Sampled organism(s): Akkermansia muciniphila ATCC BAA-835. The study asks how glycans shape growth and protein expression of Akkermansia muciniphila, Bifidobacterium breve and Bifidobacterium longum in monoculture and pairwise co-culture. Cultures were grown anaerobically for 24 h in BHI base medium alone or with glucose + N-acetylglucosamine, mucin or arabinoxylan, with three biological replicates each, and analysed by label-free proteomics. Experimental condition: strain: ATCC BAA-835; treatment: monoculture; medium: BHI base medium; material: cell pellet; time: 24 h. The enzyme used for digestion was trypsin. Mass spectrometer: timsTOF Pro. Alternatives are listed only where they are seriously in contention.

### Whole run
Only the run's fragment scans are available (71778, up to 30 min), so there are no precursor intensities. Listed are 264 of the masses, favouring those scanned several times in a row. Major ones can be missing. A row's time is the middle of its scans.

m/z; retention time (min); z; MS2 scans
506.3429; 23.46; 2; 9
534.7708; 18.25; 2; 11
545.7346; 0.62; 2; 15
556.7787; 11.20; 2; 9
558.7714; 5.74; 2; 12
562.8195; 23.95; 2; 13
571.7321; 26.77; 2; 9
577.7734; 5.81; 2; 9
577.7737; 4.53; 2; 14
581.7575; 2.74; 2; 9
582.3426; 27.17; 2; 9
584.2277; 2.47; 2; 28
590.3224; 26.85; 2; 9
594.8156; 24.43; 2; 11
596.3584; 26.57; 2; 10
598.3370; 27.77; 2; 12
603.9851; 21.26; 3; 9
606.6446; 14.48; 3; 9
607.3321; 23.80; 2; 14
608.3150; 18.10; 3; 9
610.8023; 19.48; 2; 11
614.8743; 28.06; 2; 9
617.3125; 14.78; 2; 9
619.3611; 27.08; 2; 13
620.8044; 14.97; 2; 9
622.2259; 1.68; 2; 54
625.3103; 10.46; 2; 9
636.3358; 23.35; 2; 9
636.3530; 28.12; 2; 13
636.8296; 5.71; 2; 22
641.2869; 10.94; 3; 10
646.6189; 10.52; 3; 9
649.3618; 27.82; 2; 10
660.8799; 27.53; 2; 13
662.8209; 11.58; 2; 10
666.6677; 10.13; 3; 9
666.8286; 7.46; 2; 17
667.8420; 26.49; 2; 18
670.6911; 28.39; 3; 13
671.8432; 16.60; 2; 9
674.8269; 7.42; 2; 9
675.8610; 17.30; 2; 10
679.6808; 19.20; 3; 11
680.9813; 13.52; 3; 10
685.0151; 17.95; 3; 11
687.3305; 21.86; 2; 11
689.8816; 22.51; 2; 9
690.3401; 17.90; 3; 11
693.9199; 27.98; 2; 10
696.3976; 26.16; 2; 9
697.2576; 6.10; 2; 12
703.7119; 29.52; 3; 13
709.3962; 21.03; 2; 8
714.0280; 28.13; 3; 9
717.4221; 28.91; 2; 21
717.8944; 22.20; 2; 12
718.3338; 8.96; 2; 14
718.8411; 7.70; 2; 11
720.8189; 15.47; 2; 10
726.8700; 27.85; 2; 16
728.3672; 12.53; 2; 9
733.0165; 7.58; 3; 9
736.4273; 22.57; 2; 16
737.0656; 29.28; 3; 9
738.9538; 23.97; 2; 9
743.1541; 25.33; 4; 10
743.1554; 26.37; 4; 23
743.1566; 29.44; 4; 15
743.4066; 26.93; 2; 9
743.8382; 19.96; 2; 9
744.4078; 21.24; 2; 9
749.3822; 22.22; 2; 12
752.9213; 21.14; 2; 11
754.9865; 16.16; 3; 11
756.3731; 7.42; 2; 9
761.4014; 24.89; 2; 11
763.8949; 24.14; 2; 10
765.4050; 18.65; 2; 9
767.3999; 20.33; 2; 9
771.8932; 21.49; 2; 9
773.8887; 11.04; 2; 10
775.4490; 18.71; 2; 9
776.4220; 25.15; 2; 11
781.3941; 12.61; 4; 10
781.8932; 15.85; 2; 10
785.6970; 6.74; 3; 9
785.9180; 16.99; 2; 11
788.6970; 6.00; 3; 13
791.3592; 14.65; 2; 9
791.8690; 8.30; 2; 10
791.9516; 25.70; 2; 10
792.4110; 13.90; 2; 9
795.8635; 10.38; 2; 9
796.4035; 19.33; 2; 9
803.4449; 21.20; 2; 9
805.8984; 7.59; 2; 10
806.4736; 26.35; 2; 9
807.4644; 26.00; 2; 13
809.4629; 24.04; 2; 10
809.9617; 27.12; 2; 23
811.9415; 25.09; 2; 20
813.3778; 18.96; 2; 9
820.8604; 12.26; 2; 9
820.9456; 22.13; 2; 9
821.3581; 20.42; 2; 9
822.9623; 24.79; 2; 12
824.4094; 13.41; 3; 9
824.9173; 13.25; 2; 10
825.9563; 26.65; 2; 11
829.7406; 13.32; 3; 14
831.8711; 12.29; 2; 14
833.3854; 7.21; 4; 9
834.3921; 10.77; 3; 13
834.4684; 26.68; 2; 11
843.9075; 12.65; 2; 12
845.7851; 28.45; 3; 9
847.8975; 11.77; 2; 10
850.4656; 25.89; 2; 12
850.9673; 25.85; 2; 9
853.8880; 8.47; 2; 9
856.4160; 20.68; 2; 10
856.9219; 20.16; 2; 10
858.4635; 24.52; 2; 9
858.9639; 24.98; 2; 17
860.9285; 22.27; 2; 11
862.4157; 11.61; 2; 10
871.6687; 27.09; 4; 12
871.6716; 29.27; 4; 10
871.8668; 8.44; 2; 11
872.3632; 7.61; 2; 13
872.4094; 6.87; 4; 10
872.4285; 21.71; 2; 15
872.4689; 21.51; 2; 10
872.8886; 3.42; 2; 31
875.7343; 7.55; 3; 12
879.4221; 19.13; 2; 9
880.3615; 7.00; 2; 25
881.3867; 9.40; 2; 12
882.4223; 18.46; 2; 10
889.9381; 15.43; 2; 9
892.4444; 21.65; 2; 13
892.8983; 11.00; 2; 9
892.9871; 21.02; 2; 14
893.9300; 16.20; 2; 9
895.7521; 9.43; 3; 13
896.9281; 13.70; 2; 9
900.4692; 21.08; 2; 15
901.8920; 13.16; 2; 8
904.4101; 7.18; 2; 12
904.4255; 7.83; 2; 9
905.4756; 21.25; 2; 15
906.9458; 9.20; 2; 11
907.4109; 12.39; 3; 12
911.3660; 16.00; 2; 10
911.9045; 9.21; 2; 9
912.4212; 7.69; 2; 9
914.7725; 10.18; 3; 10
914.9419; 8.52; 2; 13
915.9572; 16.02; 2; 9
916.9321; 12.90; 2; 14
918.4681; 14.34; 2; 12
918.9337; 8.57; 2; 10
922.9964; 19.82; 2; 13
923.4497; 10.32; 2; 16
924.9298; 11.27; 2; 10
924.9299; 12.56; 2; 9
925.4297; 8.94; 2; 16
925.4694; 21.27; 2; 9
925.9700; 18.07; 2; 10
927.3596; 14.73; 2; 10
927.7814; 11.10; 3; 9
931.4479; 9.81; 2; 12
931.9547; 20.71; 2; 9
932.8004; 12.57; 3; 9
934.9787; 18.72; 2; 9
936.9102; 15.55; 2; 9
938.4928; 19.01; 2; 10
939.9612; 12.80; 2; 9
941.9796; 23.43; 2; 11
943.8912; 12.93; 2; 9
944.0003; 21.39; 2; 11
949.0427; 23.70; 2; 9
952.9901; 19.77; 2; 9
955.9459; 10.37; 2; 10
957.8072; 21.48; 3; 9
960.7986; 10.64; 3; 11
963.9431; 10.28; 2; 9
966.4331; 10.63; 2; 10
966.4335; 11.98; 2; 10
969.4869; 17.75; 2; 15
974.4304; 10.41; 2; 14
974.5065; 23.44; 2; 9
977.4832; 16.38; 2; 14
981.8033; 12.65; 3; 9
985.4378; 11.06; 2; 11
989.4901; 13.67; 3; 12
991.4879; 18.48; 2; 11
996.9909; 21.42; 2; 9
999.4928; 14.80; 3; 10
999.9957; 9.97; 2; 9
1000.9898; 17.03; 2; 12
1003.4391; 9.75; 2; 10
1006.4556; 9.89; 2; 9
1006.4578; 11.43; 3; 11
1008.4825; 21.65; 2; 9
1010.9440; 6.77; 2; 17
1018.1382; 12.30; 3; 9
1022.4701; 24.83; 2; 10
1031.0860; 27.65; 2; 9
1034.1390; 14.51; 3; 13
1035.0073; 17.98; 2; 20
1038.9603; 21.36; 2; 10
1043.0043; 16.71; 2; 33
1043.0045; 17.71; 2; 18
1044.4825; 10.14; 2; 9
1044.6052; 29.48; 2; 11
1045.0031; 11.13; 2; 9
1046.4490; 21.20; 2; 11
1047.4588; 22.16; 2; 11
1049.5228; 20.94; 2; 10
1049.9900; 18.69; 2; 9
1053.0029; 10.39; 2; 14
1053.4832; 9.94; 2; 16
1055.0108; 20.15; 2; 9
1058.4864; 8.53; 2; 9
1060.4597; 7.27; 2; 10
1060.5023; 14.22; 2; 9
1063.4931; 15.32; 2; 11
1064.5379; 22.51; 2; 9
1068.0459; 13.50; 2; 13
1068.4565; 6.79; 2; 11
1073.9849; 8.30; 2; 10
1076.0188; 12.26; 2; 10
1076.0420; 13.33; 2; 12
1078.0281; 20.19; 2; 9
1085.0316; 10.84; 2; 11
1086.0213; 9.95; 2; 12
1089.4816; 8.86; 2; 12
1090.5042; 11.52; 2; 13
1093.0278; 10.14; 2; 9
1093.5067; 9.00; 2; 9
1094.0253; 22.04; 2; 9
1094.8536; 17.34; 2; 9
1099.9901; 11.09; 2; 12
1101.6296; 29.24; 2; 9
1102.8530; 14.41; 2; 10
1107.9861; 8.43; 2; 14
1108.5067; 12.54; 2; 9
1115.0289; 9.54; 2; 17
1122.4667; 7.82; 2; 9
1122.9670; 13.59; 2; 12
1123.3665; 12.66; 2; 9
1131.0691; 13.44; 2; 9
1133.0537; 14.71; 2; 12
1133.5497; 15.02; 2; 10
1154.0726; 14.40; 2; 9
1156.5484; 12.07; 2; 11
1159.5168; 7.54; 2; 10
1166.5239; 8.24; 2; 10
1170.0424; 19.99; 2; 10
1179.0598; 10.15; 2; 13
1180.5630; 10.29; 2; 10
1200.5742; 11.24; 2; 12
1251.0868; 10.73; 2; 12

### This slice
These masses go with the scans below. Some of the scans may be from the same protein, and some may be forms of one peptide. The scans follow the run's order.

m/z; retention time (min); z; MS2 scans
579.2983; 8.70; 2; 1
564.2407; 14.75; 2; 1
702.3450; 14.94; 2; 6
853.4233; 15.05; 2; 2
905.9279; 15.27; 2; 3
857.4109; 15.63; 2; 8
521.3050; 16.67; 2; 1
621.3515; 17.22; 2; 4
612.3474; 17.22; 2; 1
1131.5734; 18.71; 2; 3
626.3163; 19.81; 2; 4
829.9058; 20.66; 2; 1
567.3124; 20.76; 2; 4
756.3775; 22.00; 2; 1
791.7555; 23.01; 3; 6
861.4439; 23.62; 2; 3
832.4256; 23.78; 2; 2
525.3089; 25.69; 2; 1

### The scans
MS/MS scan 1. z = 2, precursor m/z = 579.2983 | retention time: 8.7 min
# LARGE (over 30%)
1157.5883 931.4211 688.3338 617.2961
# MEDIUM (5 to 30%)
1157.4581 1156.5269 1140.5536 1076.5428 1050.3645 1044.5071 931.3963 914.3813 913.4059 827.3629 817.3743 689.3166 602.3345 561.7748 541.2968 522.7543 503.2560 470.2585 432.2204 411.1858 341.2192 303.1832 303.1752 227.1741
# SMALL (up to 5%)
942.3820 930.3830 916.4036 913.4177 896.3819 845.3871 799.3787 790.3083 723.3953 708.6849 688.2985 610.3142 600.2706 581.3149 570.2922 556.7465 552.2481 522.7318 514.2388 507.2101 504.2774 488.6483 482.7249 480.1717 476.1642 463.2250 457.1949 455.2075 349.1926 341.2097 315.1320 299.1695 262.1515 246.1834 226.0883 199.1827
Annotated peaks: 303.1752 (y_2 +QR) | 432.2204 (y_3 +E) | 503.2560 (y_4 +A) | 617.2961 (y_5 +N) | 688.3338 (y_6 +A) | 817.3743 (y_7 +E) | 931.4211 (y_8 +N) | 1044.5071 (y_9 +L) | 522.7543 (y_9 2+) | 227.1741 (b_2 +IL) | 341.2192 (b_3 +N) | 470.2585 (b_4 +E) | 541.2968 (b_5 +A) | 600.2706 (y_5-NH3) | 799.3787 (y_7-H2O) | 913.4177 (y_8-H2O) | 914.3813 (y_8-NH3) | 514.2388 (y_9-NH3 2+) | 199.1827 (a_2) | 570.2922 (prec-H2O 2+) | 1157.5883 (prec)
Proposed sequence: ILNEANAEQR (99%)
Protein: Chaperone protein ClpB (clpB, B2UQD4)

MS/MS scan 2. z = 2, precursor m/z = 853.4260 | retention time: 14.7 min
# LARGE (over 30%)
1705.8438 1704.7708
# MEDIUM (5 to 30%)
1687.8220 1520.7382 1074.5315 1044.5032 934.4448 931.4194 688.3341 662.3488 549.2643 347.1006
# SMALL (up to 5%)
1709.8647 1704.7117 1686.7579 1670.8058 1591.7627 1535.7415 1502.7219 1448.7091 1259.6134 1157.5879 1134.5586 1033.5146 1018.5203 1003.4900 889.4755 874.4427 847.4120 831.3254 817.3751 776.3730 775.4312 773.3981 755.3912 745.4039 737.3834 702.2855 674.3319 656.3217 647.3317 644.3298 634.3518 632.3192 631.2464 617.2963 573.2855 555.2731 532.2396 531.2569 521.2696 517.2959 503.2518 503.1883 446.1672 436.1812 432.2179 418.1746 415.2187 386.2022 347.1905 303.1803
Against scan 1, the neutral mass is about 548.26 Da heavier. Recurring here: scan 1's y_2, y_3, y_4, y_5, y_6, y_7, y_8 and y_9. Moved by the same mass: that scan's b_2 to 775.4312 (b_7 here), b_3 to 889.4755 (b_8 here), b_4 to 1018.5203 (b_9 here).
Annotated peaks: 303.1803 (y_2 +QR) | 432.2179 (y_3 +E) | 503.2518 (y_4 +A) | 617.2963 (y_5 +N) | 688.3341 (y_6 +A) | 817.3751 (y_7 +E) | 931.4194 (y_8 +N) | 1044.5032 (y_9 +L) | 1157.5879 (y_10 +I) | 1448.7091 (y_12 +QY) | 1535.7415 (y_13 +S) | 386.2022 (b_4) | 549.2643 (b_5 +Y) | 662.3488 (b_6 +I) | 775.4312 (b_7 +L) | 889.4755 (b_8 +N) | 1018.5203 (b_9 +E) | 531.2569 (b_5-H2O) | 532.2396 (b_5-NH3) | 521.2696 (a_5) | 634.3518 (a_6) | 1705.8438 (prec) | 436.1812 (int(GSQY))
Proposed sequence: IGSQYILNEANAEQR (99%)
Protein: Chaperone protein ClpB (clpB, B2UQD4)

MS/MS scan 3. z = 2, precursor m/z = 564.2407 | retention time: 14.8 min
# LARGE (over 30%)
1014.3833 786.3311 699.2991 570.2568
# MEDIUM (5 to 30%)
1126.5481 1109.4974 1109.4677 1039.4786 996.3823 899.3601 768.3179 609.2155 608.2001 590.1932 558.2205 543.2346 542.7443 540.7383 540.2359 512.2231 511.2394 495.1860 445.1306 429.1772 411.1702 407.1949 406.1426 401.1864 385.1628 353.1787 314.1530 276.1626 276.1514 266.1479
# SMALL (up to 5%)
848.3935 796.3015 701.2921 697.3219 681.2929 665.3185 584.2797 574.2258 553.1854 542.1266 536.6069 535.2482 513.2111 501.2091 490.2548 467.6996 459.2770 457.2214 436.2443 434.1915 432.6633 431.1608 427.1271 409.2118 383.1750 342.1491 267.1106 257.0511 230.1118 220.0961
Annotated peaks: 276.1514 (y_2 +EK) | 407.1949 (y_3 +M) | 570.2568 (y_4 +Y) | 699.2991 (y_5 +E) | 786.3311 (y_6 +S) | 1014.3833 (y_8 +D[-18.0106]M) | 342.1491 (b_3 +ID[-18.0106]M) | 429.1772 (b_4 +S) | 558.2205 (b_5 +E) | 681.2929 (y_5-H2O) | 768.3179 (y_6-H2O) | 899.3601 (y_7-H2O) | 996.3823 (y_8-H2O) | 411.1702 (b_4-H2O) | 314.1530 (a_3) | 401.1864 (a_4)
Proposed sequence: ID[-18.0106]MSEYMEK (55%) or IDMS[-18.0106]EYMEK (25%)
Too few site-determining ions to place the modification firmly.
Protein: Chaperone protein ClpB (clpB, B2UQD4), if the peptide is right

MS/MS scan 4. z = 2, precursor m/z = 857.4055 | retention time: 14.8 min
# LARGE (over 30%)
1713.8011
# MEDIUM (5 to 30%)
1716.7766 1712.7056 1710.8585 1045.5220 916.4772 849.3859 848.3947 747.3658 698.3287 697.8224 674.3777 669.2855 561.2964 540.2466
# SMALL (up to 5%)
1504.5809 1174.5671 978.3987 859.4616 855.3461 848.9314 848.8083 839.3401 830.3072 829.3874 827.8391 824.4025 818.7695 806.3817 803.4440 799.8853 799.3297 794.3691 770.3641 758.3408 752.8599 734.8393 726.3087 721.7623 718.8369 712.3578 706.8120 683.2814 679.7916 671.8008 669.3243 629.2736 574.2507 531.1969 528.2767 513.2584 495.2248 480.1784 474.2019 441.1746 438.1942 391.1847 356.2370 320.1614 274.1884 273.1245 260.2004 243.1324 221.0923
Annotated peaks: 274.1884 (y_2 +VR) | 561.2964 (y_5 +SEA) | 674.3777 (y_6 +L) | 859.4616 (y_8 +GQ) | 916.4772 (y_9 +G) | 1045.5220 (y_10 +E) | 1174.5671 (y_11 +E) | 669.3243 (y_12 2+ +Y) | 697.8224 (y_13 2+ +G) | 747.3658 (y_14 2+ +V) | 221.0923 (b_2 +GY) | 320.1614 (b_3 +V) | 540.2466 (b_5 +GY) | 669.2855 (b_6 +E) | 855.3461 (b_8 +EG) | 848.3947 (prec-H2O 2+) | 1713.8011 (prec) | 698.3287 (y_13 2+ isotope)
Proposed sequence: GYVGYEEGGQLSEAVR (99%)
Protein: Chaperone protein ClpB (clpB, B2UQD4)

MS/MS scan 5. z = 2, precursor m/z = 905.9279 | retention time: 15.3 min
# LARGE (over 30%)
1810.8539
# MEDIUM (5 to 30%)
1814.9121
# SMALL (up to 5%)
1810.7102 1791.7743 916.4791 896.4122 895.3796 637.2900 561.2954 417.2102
Compared with scan 4, this peptide measures about 97.04 Da heavier. Shared peaks include scan 4's y_5 and y_9. Moved by the same mass: scan 4's b_3 to 417.2102 (b_4 here), b_5 to 637.2900 (b_6 here).
Annotated peaks: 561.2954 (y_5) | 916.4791 (y_9) | 417.2102 (b_4) | 637.2900 (b_6 +GY) | 895.3796 (b_8 +EE) | 1810.8539 (prec)
Proposed sequence: PGYVGYEEGGQLSEAVR (90%)
Protein: Chaperone protein ClpB (clpB, B2UQD4)

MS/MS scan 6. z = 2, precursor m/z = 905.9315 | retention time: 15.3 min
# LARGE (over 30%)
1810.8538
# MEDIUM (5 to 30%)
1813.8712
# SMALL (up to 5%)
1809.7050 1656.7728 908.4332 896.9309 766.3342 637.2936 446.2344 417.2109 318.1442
Against scan 4, this peptide measures about 97.05 Da heavier. Shifted by that mass: scan 4's b_2 to 318.1442 (b_3 here), b_3 to 417.2109 (b_4 here), b_5 to 637.2936 (b_6 here), b_6 to 766.3342 (b_7 here).
Annotated peaks: 1656.7728 (y_15) | 318.1442 (b_3 +PGY) | 417.2109 (b_4 +V) | 637.2936 (b_6 +GY) | 766.3342 (b_7 +E) | 896.9309 (prec-H2O 2+) | 1810.8538 (prec)
Proposed sequence: PGYVGYEEGGQLSEAVR (90%)
Protein: Chaperone protein ClpB (clpB, B2UQD4)

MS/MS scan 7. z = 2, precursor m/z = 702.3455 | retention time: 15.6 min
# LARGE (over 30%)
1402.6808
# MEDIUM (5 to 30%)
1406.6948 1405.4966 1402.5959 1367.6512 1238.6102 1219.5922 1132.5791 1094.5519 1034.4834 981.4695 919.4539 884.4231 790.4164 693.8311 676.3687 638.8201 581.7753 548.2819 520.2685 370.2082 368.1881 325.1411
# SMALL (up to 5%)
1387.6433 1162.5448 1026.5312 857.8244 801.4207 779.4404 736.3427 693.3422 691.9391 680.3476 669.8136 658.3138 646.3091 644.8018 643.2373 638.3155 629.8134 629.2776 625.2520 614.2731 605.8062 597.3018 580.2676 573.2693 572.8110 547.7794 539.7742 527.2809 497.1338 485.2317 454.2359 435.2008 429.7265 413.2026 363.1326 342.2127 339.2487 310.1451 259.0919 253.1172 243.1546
Annotated peaks: 253.1172 (y_2 +SF) | 520.2685 (y_5 +PIG) | 676.3687 (y_6 +R) | 790.4164 (y_7 +N) | 919.4539 (y_8 +E) | 1034.4834 (y_9 +D) | 1162.5448 (y_10 +Q) | 581.7753 (y_10 2+) | 638.3155 (y_11 2+ +L) | 370.2082 (b_4) | 485.2317 (b_5 +D) | 614.2731 (b_6 +E) | 884.4231 (b_8 +NR) | 981.4695 (b_9 +P) | 1094.5519 (b_10 +I) | 547.7794 (b_10 2+) | 1238.6102 (b_12 +GS) | 573.2693 (y_10-NH3 2+) | 658.3138 (y_12-NH3 2+) | 342.2127 (a_4) | 693.3422 (prec-H2O 2+) | 693.8311 (prec-NH3 2+) | 638.8201 (y_11 2+ isotope)
Proposed sequence: AGLQDENRPIGSF (99%)
Protein: Chaperone protein ClpB (clpB, B2UQD4)

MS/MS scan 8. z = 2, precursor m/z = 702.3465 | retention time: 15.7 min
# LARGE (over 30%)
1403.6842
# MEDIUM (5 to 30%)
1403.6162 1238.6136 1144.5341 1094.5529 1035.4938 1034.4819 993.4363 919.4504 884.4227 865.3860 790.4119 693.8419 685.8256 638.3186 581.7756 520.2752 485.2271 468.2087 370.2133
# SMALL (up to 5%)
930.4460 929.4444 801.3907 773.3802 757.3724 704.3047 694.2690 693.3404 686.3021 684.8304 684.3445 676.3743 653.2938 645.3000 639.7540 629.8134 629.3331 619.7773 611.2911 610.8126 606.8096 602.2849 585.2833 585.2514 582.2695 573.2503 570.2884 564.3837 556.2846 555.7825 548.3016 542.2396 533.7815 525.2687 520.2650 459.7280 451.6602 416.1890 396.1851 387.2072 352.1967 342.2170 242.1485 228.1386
The same precursor as scan 7 and at about the same time. Shared peaks include scan 7's b_12, y_5, y_6, y_7, y_8, y_9, y_10 2+ and y_11 2+.
Annotated peaks: 520.2752 (y_5) | 676.3743 (y_6 +R) | 790.4119 (y_7 +N) | 919.4504 (y_8 +E) | 1034.4819 (y_9 +D) | 581.7756 (y_10 2+ +Q) | 638.3186 (y_11 2+ +L) | 242.1485 (b_3 +AGL) | 370.2133 (b_4 +Q) | 485.2271 (b_5 +D) | 884.4227 (b_8 +ENR) | 1094.5529 (b_10 +PI) | 1238.6136 (b_12 +GS) | 773.3802 (y_7-NH3) | 1144.5341 (y_10-H2O) | 629.8134 (y_11-NH3 2+) | 352.1967 (b_4-H2O) | 468.2087 (b_5-NH3) | 610.8126 (b_12-H2O 2+) | 611.2911 (b_12-NH3 2+) | 693.3404 (prec-H2O 2+) | 693.8419 (prec-NH3 2+) | 1403.6842 (prec)
Proposed sequence: AGLQDENRPIGSF (99%)
Protein: Chaperone protein ClpB (clpB, B2UQD4)

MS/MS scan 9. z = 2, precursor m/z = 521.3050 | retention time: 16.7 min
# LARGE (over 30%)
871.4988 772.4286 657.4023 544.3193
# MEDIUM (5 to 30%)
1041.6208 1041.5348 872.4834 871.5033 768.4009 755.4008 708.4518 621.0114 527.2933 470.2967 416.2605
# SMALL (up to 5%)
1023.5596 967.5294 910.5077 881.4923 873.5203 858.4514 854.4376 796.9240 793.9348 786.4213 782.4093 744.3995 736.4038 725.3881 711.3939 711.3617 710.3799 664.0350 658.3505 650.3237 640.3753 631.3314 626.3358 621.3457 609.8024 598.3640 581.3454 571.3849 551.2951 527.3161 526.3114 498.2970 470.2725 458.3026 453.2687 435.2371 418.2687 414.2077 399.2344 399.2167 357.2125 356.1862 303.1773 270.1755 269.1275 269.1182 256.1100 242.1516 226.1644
Annotated peaks: 303.1773 (y_2 +QR) | 416.2605 (y_3 +L) | 544.3193 (y_4 +Q) | 657.4023 (y_5 +I) | 772.4286 (y_6 +D) | 871.4988 (y_7 +V) | 399.2344 (y_3-NH3) | 526.3114 (y_4-H2O) | 527.2933 (y_4-NH3) | 640.3753 (y_5-NH3) | 755.4008 (y_6-NH3) | 242.1516 (int(IQ))
Proposed sequence: GIVDIQLQR (99%)
Protein: Chaperone protein ClpB (clpB, B2UQD4)

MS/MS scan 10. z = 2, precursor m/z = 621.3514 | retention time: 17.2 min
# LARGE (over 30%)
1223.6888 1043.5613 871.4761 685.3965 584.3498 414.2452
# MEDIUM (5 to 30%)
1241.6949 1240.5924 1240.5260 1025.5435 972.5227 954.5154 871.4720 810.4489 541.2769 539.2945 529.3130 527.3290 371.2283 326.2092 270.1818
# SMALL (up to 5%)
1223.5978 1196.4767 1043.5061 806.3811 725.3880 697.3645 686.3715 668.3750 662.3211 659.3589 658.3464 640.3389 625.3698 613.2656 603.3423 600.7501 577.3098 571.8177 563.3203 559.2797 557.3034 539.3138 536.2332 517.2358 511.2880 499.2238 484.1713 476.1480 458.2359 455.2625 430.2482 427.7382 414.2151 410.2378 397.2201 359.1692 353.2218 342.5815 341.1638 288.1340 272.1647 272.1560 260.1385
Annotated peaks: 414.2452 (y_4) | 527.3290 (y_5 +I) | 584.3498 (y_6 +G) | 685.3965 (y_7 +T) | 871.4761 (y_8 +W) | 972.5227 (y_9 +T) | 1043.5613 (y_10 +A) | 571.8177 (y_11 2+ +V) | 270.1818 (b_3 +VVA) | 371.2283 (b_4 +T) | 557.3034 (b_5 +W) | 397.2201 (y_4-NH3) | 668.3750 (y_7-NH3) | 954.5154 (y_9-H2O) | 1025.5435 (y_10-H2O) | 539.2945 (b_5-H2O) | 640.3389 (b_6-H2O) | 697.3645 (b_7-H2O) | 810.4489 (b_8-H2O) | 529.3130 (a_5) | 1241.6949 (prec) | 260.1385 (int(TW-CO)) | 288.1340 (int(TW)) | 359.1692 (int(ATW)) | 458.2359 (int(VATW))
Proposed sequence: VVATWTGIPAAR (99%)
Protein: Chaperone protein ClpB (clpB, B2UQD4)

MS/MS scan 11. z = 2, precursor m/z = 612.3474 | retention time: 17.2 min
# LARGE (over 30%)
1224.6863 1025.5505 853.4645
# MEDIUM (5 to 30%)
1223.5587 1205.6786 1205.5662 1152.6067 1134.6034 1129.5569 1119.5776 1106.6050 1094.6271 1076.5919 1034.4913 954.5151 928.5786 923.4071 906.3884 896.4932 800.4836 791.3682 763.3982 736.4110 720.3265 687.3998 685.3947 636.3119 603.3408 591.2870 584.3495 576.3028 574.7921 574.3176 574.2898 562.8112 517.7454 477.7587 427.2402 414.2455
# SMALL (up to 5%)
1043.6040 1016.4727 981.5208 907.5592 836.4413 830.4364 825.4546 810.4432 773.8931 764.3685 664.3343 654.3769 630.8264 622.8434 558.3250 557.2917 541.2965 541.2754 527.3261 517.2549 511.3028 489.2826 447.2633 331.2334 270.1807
Annotated peaks: 414.2455 (y_4) | 527.3261 (y_5 +I) | 584.3495 (y_6 +G) | 853.4645 (y_8 +WT[-18.0106]) | 427.2402 (y_8 2+) | 954.5151 (y_9 +T) | 477.7587 (y_9 2+) | 1025.5505 (y_10 +A) | 562.8112 (y_11 2+ +V) | 270.1807 (b_3 +VVA) | 810.4432 (b_8) | 836.4413 (y_8-NH3) | 1106.6050 (y_11-H2O) | 603.3408 (prec-H2O 2+)
Proposed sequence: VVATWT[-18.0106]GIPAAR (25%)
Protein: Chaperone protein ClpB (clpB, B2UQD4), if the peptide is right

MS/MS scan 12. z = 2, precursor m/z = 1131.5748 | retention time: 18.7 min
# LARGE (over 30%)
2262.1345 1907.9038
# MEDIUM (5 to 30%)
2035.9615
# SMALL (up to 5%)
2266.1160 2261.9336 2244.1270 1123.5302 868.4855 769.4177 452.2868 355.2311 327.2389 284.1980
Annotated peaks: 1907.9038 (y_18) | 2035.9615 (y_20 +GA) | 284.1980 (b_3 +LIG) | 355.2311 (b_4 +A) | 452.2868 (b_5 +P) | 769.4177 (b_8 +PGY) | 868.4855 (b_9 +V) | 327.2389 (a_4) | 2262.1345 (prec)
Proposed sequence: LIGAPPGYVGYEEGGQLSEAVR (90%)
Protein: Chaperone protein ClpB (clpB, B2UQD4)

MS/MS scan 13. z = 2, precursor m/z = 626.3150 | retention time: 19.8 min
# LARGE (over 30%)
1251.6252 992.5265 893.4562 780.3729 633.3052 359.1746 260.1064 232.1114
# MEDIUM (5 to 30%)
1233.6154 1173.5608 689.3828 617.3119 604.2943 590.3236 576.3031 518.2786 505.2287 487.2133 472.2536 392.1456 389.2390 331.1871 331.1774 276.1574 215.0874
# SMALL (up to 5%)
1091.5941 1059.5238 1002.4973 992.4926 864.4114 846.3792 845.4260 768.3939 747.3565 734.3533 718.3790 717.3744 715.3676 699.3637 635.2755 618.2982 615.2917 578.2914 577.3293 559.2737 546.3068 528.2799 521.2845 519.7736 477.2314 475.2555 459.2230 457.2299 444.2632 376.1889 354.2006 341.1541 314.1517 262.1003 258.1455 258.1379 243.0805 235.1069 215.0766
Annotated peaks: 276.1574 (y_2 +EK) | 389.2390 (y_3 +I) | 518.2786 (y_4 +E) | 633.3052 (y_5 +D) | 780.3729 (y_6 +F) | 893.4562 (y_7 +L) | 992.5265 (y_8 +V) | 1091.5941 (y_9 +V) | 546.3068 (y_9 2+) | 260.1064 (b_2 +C[+57.0215]V) | 359.1746 (b_3 +V) | 472.2536 (b_4 +L) | 734.3533 (b_6 +FD) | 258.1455 (y_2-H2O) | 615.2917 (y_5-H2O) | 232.1114 (a_2) | 331.1774 (a_3) | 444.2632 (a_4) | 617.3119 (prec-H2O 2+) | 1251.6252 (prec) | 392.1456 (int(FDE)) | 475.2555 (int(VLFD)) | 505.2287 (int(LFDE))
Proposed sequence: C[+57.0215]VVLFDEIEK (99%)
Protein: Chaperone protein ClpB (clpB, B2UQD4)

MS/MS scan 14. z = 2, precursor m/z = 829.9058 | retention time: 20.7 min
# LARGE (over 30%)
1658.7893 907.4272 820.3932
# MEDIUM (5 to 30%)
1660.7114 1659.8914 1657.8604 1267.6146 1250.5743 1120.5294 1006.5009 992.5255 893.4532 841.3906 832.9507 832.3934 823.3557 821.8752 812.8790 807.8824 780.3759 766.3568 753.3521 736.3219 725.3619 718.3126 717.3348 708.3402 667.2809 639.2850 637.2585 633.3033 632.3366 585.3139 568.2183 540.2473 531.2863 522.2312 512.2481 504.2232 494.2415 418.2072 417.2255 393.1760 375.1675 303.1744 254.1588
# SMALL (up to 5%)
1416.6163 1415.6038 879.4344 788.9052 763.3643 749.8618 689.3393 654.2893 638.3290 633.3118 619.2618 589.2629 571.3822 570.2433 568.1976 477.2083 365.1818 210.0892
Compared with scan 13, the neutral mass is about 407.18 Da heavier. Recurring here: scan 13's y_5, y_6, y_7 and y_8. Moved by the same mass: that scan's b_2 to 667.2809 (b_5 here), b_3 to 766.3568 (b_6 here), b_4 to 879.4344 (b_7 here).
Annotated peaks: 633.3118 (y_5) | 780.3759 (y_6 +F) | 893.4532 (y_7 +L) | 992.5255 (y_8 +V) | 254.1588 (b_2 +RP) | 417.2255 (b_3 +Y) | 568.2183 (b_4 +C[+47.9847]) | 667.2809 (b_5 +V) | 766.3568 (b_6 +V) | 879.4344 (b_7 +L) | 763.3643 (y_6-NH3) | 375.1675 (b_6-NH3 2+)
Proposed sequence: RPYC[+47.9847]VVLFDEIEK (90%)
Protein: Chaperone protein ClpB (clpB, B2UQD4)

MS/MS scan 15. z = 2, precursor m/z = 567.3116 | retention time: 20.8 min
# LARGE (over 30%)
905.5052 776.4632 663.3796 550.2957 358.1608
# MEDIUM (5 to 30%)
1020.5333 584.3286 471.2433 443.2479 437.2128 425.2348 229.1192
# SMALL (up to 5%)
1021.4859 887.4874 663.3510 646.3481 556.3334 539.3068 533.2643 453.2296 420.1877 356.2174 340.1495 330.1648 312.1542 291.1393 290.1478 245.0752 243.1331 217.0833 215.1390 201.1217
Annotated peaks: 290.1478 (y_2 +DR) | 437.2128 (y_3 +F) | 550.2957 (y_4 +I) | 663.3796 (y_5 +I) | 776.4632 (y_6 +I) | 905.5052 (y_7 +E) | 1020.5333 (y_8 +D) | 229.1192 (b_2 +ID) | 358.1608 (b_3 +E) | 471.2433 (b_4 +I) | 584.3286 (b_5 +I) | 420.1877 (y_3-NH3) | 533.2643 (y_4-NH3) | 646.3481 (y_5-NH3) | 887.4874 (y_7-H2O) | 340.1495 (b_3-H2O) | 453.2296 (b_4-H2O) | 201.1217 (a_2) | 330.1648 (a_3) | 443.2479 (a_4) | 556.3334 (a_5) | 215.1390 (int(EI-CO)) | 217.0833 (int(DE-CO)) | 243.1331 (int(EI)) | 245.0752 (int(DE)) | 356.2174 (int(EII))
Proposed sequence: IDEIIIFDR (99%)
Protein: Chaperone protein ClpB (clpB, B2UQD4)

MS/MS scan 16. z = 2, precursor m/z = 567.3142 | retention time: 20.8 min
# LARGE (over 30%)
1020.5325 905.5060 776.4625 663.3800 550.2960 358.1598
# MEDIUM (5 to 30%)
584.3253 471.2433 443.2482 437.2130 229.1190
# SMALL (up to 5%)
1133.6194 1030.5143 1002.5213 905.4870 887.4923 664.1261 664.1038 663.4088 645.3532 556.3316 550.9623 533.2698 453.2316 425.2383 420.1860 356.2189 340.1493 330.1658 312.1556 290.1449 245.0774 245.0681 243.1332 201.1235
Same precursor as scan 15 and at about the same time. Recurring here: that scan's b_5, y_2, y_3, y_4, y_5, y_6, y_7 and y_8.
Annotated peaks: 290.1449 (y_2 +DR) | 437.2130 (y_3 +F) | 550.2960 (y_4 +I) | 663.3800 (y_5 +I) | 776.4625 (y_6 +I) | 905.5060 (y_7 +E) | 1020.5325 (y_8 +D) | 229.1190 (b_2 +ID) | 358.1598 (b_3 +E) | 471.2433 (b_4 +I) | 584.3253 (b_5 +I) | 420.1860 (y_3-NH3) | 533.2698 (y_4-NH3) | 887.4923 (y_7-H2O) | 1002.5213 (y_8-H2O) | 340.1493 (b_3-H2O) | 453.2316 (b_4-H2O) | 201.1235 (a_2) | 330.1658 (a_3) | 443.2482 (a_4) | 556.3316 (a_5) | 1133.6194 (prec) | 243.1332 (int(EI)) | 245.0774 (int(DE)) | 356.2189 (int(EII))
Proposed sequence: IDEIIIFDR (99%)
Protein: Chaperone protein ClpB (clpB, B2UQD4)

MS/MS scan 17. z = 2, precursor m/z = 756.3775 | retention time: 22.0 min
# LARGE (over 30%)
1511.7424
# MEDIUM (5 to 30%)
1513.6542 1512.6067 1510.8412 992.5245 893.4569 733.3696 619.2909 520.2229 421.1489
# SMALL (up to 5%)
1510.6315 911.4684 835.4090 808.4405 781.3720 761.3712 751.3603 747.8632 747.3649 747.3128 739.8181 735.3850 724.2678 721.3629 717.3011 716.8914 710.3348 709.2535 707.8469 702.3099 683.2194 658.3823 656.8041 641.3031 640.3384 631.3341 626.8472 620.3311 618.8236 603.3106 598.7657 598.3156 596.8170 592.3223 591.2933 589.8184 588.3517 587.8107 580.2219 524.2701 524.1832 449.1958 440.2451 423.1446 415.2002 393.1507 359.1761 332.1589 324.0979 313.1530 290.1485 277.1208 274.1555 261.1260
Against scan 13, this peptide measures about 260.12 Da heavier. Recurring here: that scan's y_7 and y_8. Moved by the same mass: that scan's b_2 to 520.2229 (b_4 here), b_3 to 619.2909 (b_5 here).
Annotated peaks: 893.4569 (y_7) | 992.5245 (y_8 +V) | 707.8469 (y_11 2+ +YC[+57.0215]V) | 261.1260 (b_2 +PY) | 421.1489 (b_3 +C[+57.0215]) | 520.2229 (b_4 +V) | 619.2909 (b_5 +V) | 591.2933 (a_5) | 747.3649 (prec-H2O 2+) | 747.8632 (prec-NH3 2+) | 1511.7424 (prec) | 359.1761 (int(C[+57.0215]VV))
Proposed sequence: PYC[+57.0215]VVLFDEIEK (55%)
Protein: Chaperone protein ClpB (clpB, B2UQD4), if the peptide is right

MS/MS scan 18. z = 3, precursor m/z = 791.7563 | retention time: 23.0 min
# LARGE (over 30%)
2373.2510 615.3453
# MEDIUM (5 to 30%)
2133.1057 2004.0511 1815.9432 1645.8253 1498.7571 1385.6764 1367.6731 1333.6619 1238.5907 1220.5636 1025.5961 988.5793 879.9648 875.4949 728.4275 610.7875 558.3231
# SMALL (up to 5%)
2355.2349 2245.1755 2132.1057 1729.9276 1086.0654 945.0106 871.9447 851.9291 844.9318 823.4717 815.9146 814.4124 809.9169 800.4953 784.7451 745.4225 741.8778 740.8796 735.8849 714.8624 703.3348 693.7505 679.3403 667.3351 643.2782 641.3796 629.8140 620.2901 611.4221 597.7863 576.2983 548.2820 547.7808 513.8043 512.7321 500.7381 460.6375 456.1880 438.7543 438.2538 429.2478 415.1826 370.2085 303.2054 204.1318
Compared with scan 7, this peptide measures about 969.57 Da heavier. Recurring here: scan 7's b_4 and b_10 2+. Shifted by that mass: that scan's y_9 to 2004.0511 (y_19 here), y_10 to 2132.1057 (y_20 here).
Annotated peaks: 204.1318 (y_2 +GK) | 303.2054 (y_3 +V) | 558.3231 (y_6 +PTG) | 615.3453 (y_7 +G) | 728.4275 (y_8 +L) | 875.4949 (y_9 +F) | 438.2538 (y_9 2+) | 988.5793 (y_10 +L) | 745.4225 (y_15 2+) | 823.4717 (y_16 2+ +R) | 945.0106 (y_18 2+ +EN) | 2004.0511 (y_19 +D) | 2132.1057 (y_20 +Q) | 2245.1755 (y_21 +L) | 370.2085 (b_4) | 547.7808 (b_10 2+) | 576.2983 (b_11 2+ +G) | 1385.6764 (b_13 +SF) | 1498.7571 (b_14 +L) | 1645.8253 (b_15 +F) | 879.9648 (b_16 2+ +L) | 1815.9432 (b_17 +G) | 429.2478 (y_9-H2O 2+) | 1367.6731 (b_13-H2O) | 740.8796 (b_14-H2O 2+) | 814.4124 (b_15-H2O 2+) | 2373.2510 (prec) | 438.7543 (y_9 2+ isotope) | 548.2820 (b_10 2+ isotope) | 2133.1057 (y_20 isotope)
Proposed sequence: AGLQDENRPIGSFLFLGPTGVGK (99%)
Protein: Chaperone protein ClpB (clpB, B2UQD4)

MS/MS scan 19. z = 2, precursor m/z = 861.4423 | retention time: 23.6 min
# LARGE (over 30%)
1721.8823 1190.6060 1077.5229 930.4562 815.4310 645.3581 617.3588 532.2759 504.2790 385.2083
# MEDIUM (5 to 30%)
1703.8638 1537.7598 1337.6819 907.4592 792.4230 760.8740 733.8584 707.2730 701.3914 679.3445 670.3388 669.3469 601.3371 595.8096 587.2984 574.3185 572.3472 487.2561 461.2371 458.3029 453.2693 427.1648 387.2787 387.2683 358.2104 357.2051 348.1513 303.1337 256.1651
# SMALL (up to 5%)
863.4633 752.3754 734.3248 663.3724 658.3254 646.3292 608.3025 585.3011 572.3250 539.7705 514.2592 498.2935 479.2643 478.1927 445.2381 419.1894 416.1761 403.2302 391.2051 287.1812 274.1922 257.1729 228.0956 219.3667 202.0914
Annotated peaks: 274.1922 (y_2 +VR) | 387.2683 (y_3 +I) | 458.3029 (y_4 +A) | 572.3472 (y_5 +N) | 701.3914 (y_6 +E) | 815.4310 (y_7 +N) | 930.4562 (y_8 +D) | 1077.5229 (y_9 +F) | 1190.6060 (y_10 +L) | 595.8096 (y_10 2+) | 1337.6819 (y_11 +F) | 669.3469 (y_11 2+) | 733.8584 (y_12 2+ +E) | 1537.7598 (y_13 +A) | 256.1651 (b_3 +ALA) | 385.2083 (b_4 +E) | 532.2759 (b_5 +F) | 645.3581 (b_6 +L) | 792.4230 (b_7 +F) | 907.4592 (b_8 +D) | 587.2984 (y_10-NH3 2+) | 760.8740 (y_13-NH3 2+) | 514.2592 (b_5-H2O) | 504.2790 (a_5) | 617.3588 (a_6) | 1721.8823 (prec) | 348.1513 (int(AEF)) | 461.2371 (int(LAEF))
Proposed sequence: ALAEFLFDNENAIVR (99%)
Protein: Chaperone protein ClpB (clpB, B2UQD4)

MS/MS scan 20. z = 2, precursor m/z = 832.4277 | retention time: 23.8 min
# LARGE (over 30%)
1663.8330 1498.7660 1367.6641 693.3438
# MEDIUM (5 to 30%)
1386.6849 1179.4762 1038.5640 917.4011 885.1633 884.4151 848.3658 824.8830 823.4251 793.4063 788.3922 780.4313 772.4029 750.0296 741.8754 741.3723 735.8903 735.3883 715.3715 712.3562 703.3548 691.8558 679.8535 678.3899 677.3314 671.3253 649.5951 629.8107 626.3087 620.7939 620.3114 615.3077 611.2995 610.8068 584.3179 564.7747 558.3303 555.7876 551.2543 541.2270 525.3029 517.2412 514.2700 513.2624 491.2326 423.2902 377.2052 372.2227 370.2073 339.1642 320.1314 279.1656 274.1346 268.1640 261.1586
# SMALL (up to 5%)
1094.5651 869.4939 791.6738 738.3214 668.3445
Against scan 8, this peptide measures about 260.16 Da heavier. Shared peaks include scan 8's b_4, b_8 and b_10. Shifted by that mass: scan 8's b_12 to 1498.7660 (b_14 here), y_5 to 780.4313 (y_7 here).
Annotated peaks: 279.1656 (y_2 +LF) | 513.2624 (y_4 +SF) | 780.4313 (y_7 +PIG) | 370.2073 (b_4) | 884.4151 (b_8) | 491.2326 (b_9 2+ +P) | 1094.5651 (b_10 +I) | 693.3438 (b_13 2+ +GSF) | 1498.7660 (b_14 +L) | 261.1586 (y_2-H2O) | 703.3548 (y_12-NH3 2+) | 788.3922 (y_14-NH3 2+) | 610.8068 (b_12-H2O 2+) | 611.2995 (b_12-NH3 2+) | 1367.6641 (b_13-H2O) | 741.3723 (b_14-NH3 2+) | 823.4251 (prec-H2O 2+) | 1663.8330 (prec) | 268.1640 (int(PIG)) | 741.8754 (b_14-NH3 2+ isotope)
Proposed sequence: AGLQDENRPIGSFLF (95%)
Protein: Chaperone protein ClpB (clpB, B2UQD4)

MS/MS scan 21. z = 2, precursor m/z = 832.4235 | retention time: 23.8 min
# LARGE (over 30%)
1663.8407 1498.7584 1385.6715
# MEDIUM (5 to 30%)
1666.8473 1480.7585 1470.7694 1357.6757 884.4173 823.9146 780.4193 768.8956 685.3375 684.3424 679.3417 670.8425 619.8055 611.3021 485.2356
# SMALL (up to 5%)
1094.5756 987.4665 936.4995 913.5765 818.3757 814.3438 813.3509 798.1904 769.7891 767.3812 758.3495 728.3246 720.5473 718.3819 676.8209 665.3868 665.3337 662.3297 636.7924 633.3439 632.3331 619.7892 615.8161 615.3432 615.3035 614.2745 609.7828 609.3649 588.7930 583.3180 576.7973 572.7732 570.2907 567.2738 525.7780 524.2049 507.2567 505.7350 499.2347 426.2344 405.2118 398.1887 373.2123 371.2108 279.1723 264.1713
The same precursor as scan 20 and at about the same time. The peaks in common include that scan's b_8, b_10, b_14, y_2 and y_7.
Annotated peaks: 279.1723 (y_2 +LF) | 426.2344 (y_3 +F) | 570.2907 (y_5 +GS) | 780.4193 (y_7 +PI) | 485.2356 (b_5) | 614.2745 (b_6 +E) | 728.3246 (b_7 +N) | 884.4173 (b_8 +R) | 1094.5756 (b_10 +PI) | 619.8055 (b_12 2+ +GS) | 1385.6715 (b_13 +F) | 1498.7584 (b_14 +L) | 611.3021 (b_12-NH3 2+) | 684.3424 (b_13-H2O 2+) | 1480.7585 (b_14-H2O) | 1357.6757 (a_13) | 1470.7694 (a_14) | 823.9146 (prec-NH3 2+) | 1663.8407 (prec) | 405.2118 (int(IGSF)) | 615.3432 (int(PIGSFL))
Proposed sequence: AGLQDENRPIGSFLF (99%)
Protein: Chaperone protein ClpB (clpB, B2UQD4)

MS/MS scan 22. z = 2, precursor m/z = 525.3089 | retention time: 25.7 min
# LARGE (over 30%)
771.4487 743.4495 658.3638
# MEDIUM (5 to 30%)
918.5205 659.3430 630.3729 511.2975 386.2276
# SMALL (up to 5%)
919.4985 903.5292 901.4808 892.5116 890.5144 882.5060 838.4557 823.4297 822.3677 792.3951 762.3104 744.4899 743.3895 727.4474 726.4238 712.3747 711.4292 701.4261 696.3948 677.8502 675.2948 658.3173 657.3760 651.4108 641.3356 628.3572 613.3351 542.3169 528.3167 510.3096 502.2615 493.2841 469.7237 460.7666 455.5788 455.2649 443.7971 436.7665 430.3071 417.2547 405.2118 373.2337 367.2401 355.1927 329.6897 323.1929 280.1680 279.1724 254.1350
Annotated peaks: 279.1724 (y_2 +FL) | 367.2401 (b_3 +RPI) | 511.2975 (b_5 +GS) | 658.3638 (b_6 +F) | 329.6897 (b_6 2+) | 771.4487 (b_7 +L) | 386.2276 (b_7 2+) | 918.5205 (b_8 +F) | 493.2841 (b_5-H2O) | 641.3356 (b_6-NH3) | 901.4808 (b_8-NH3) | 630.3729 (a_6) | 743.4495 (a_7) | 405.2118 (int(IGSF)) | 502.2615 (int(PIGSF))
Proposed sequence: RPIGSFLFL (95%)
Protein: Chaperone protein ClpB (clpB, B2UQD4)

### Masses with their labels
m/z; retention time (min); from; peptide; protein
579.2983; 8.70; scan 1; ILNEANAEQR; clpB
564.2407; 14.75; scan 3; ID[-18.0106]MSEYMEK (uncertain); clpB, if the peptide is right
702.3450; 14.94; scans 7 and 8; AGLQDENRPIGSF; clpB
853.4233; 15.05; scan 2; IGSQYILNEANAEQR; clpB
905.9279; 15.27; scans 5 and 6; PGYVGYEEGGQLSEAVR; clpB
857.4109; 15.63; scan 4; GYVGYEEGGQLSEAVR; clpB
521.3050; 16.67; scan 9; GIVDIQLQR; clpB
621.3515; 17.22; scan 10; VVATWTGIPAAR; clpB
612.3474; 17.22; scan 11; VVATWT[-18.0106]GIPAAR (only a guess); clpB, if the peptide is right
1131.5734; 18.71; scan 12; LIGAPPGYVGYEEGGQLSEAVR; clpB
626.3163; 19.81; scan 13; C[+57.0215]VVLFDEIEK; clpB
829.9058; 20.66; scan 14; RPYC[+47.9847]VVLFDEIEK; clpB
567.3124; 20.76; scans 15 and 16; IDEIIIFDR; clpB
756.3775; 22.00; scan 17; PYC[+57.0215]VVLFDEIEK (uncertain); clpB, if the peptide is right
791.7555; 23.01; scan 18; AGLQDENRPIGSFLFLGPTGVGK; clpB
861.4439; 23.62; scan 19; ALAEFLFDNENAIVR; clpB
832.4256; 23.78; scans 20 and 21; AGLQDENRPIGSFLF; clpB
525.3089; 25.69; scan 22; RPIGSFLFL; clpB

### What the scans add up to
- Scans 1, 2, 4, 5, 6, 7, 8, 9, 10, 12, 13, 14, 15, 16, 18, 19, 20, 21 and 22: 15 peptides of Chaperone protein ClpB (clpB, B2UQD4). These scans cover residues 542-553, 592-614, 620-634, 649-670, 672-684, 723-737, 757-765 and 773-781 of its 860 residues. Scans 3, 11 and 17 may belong here too.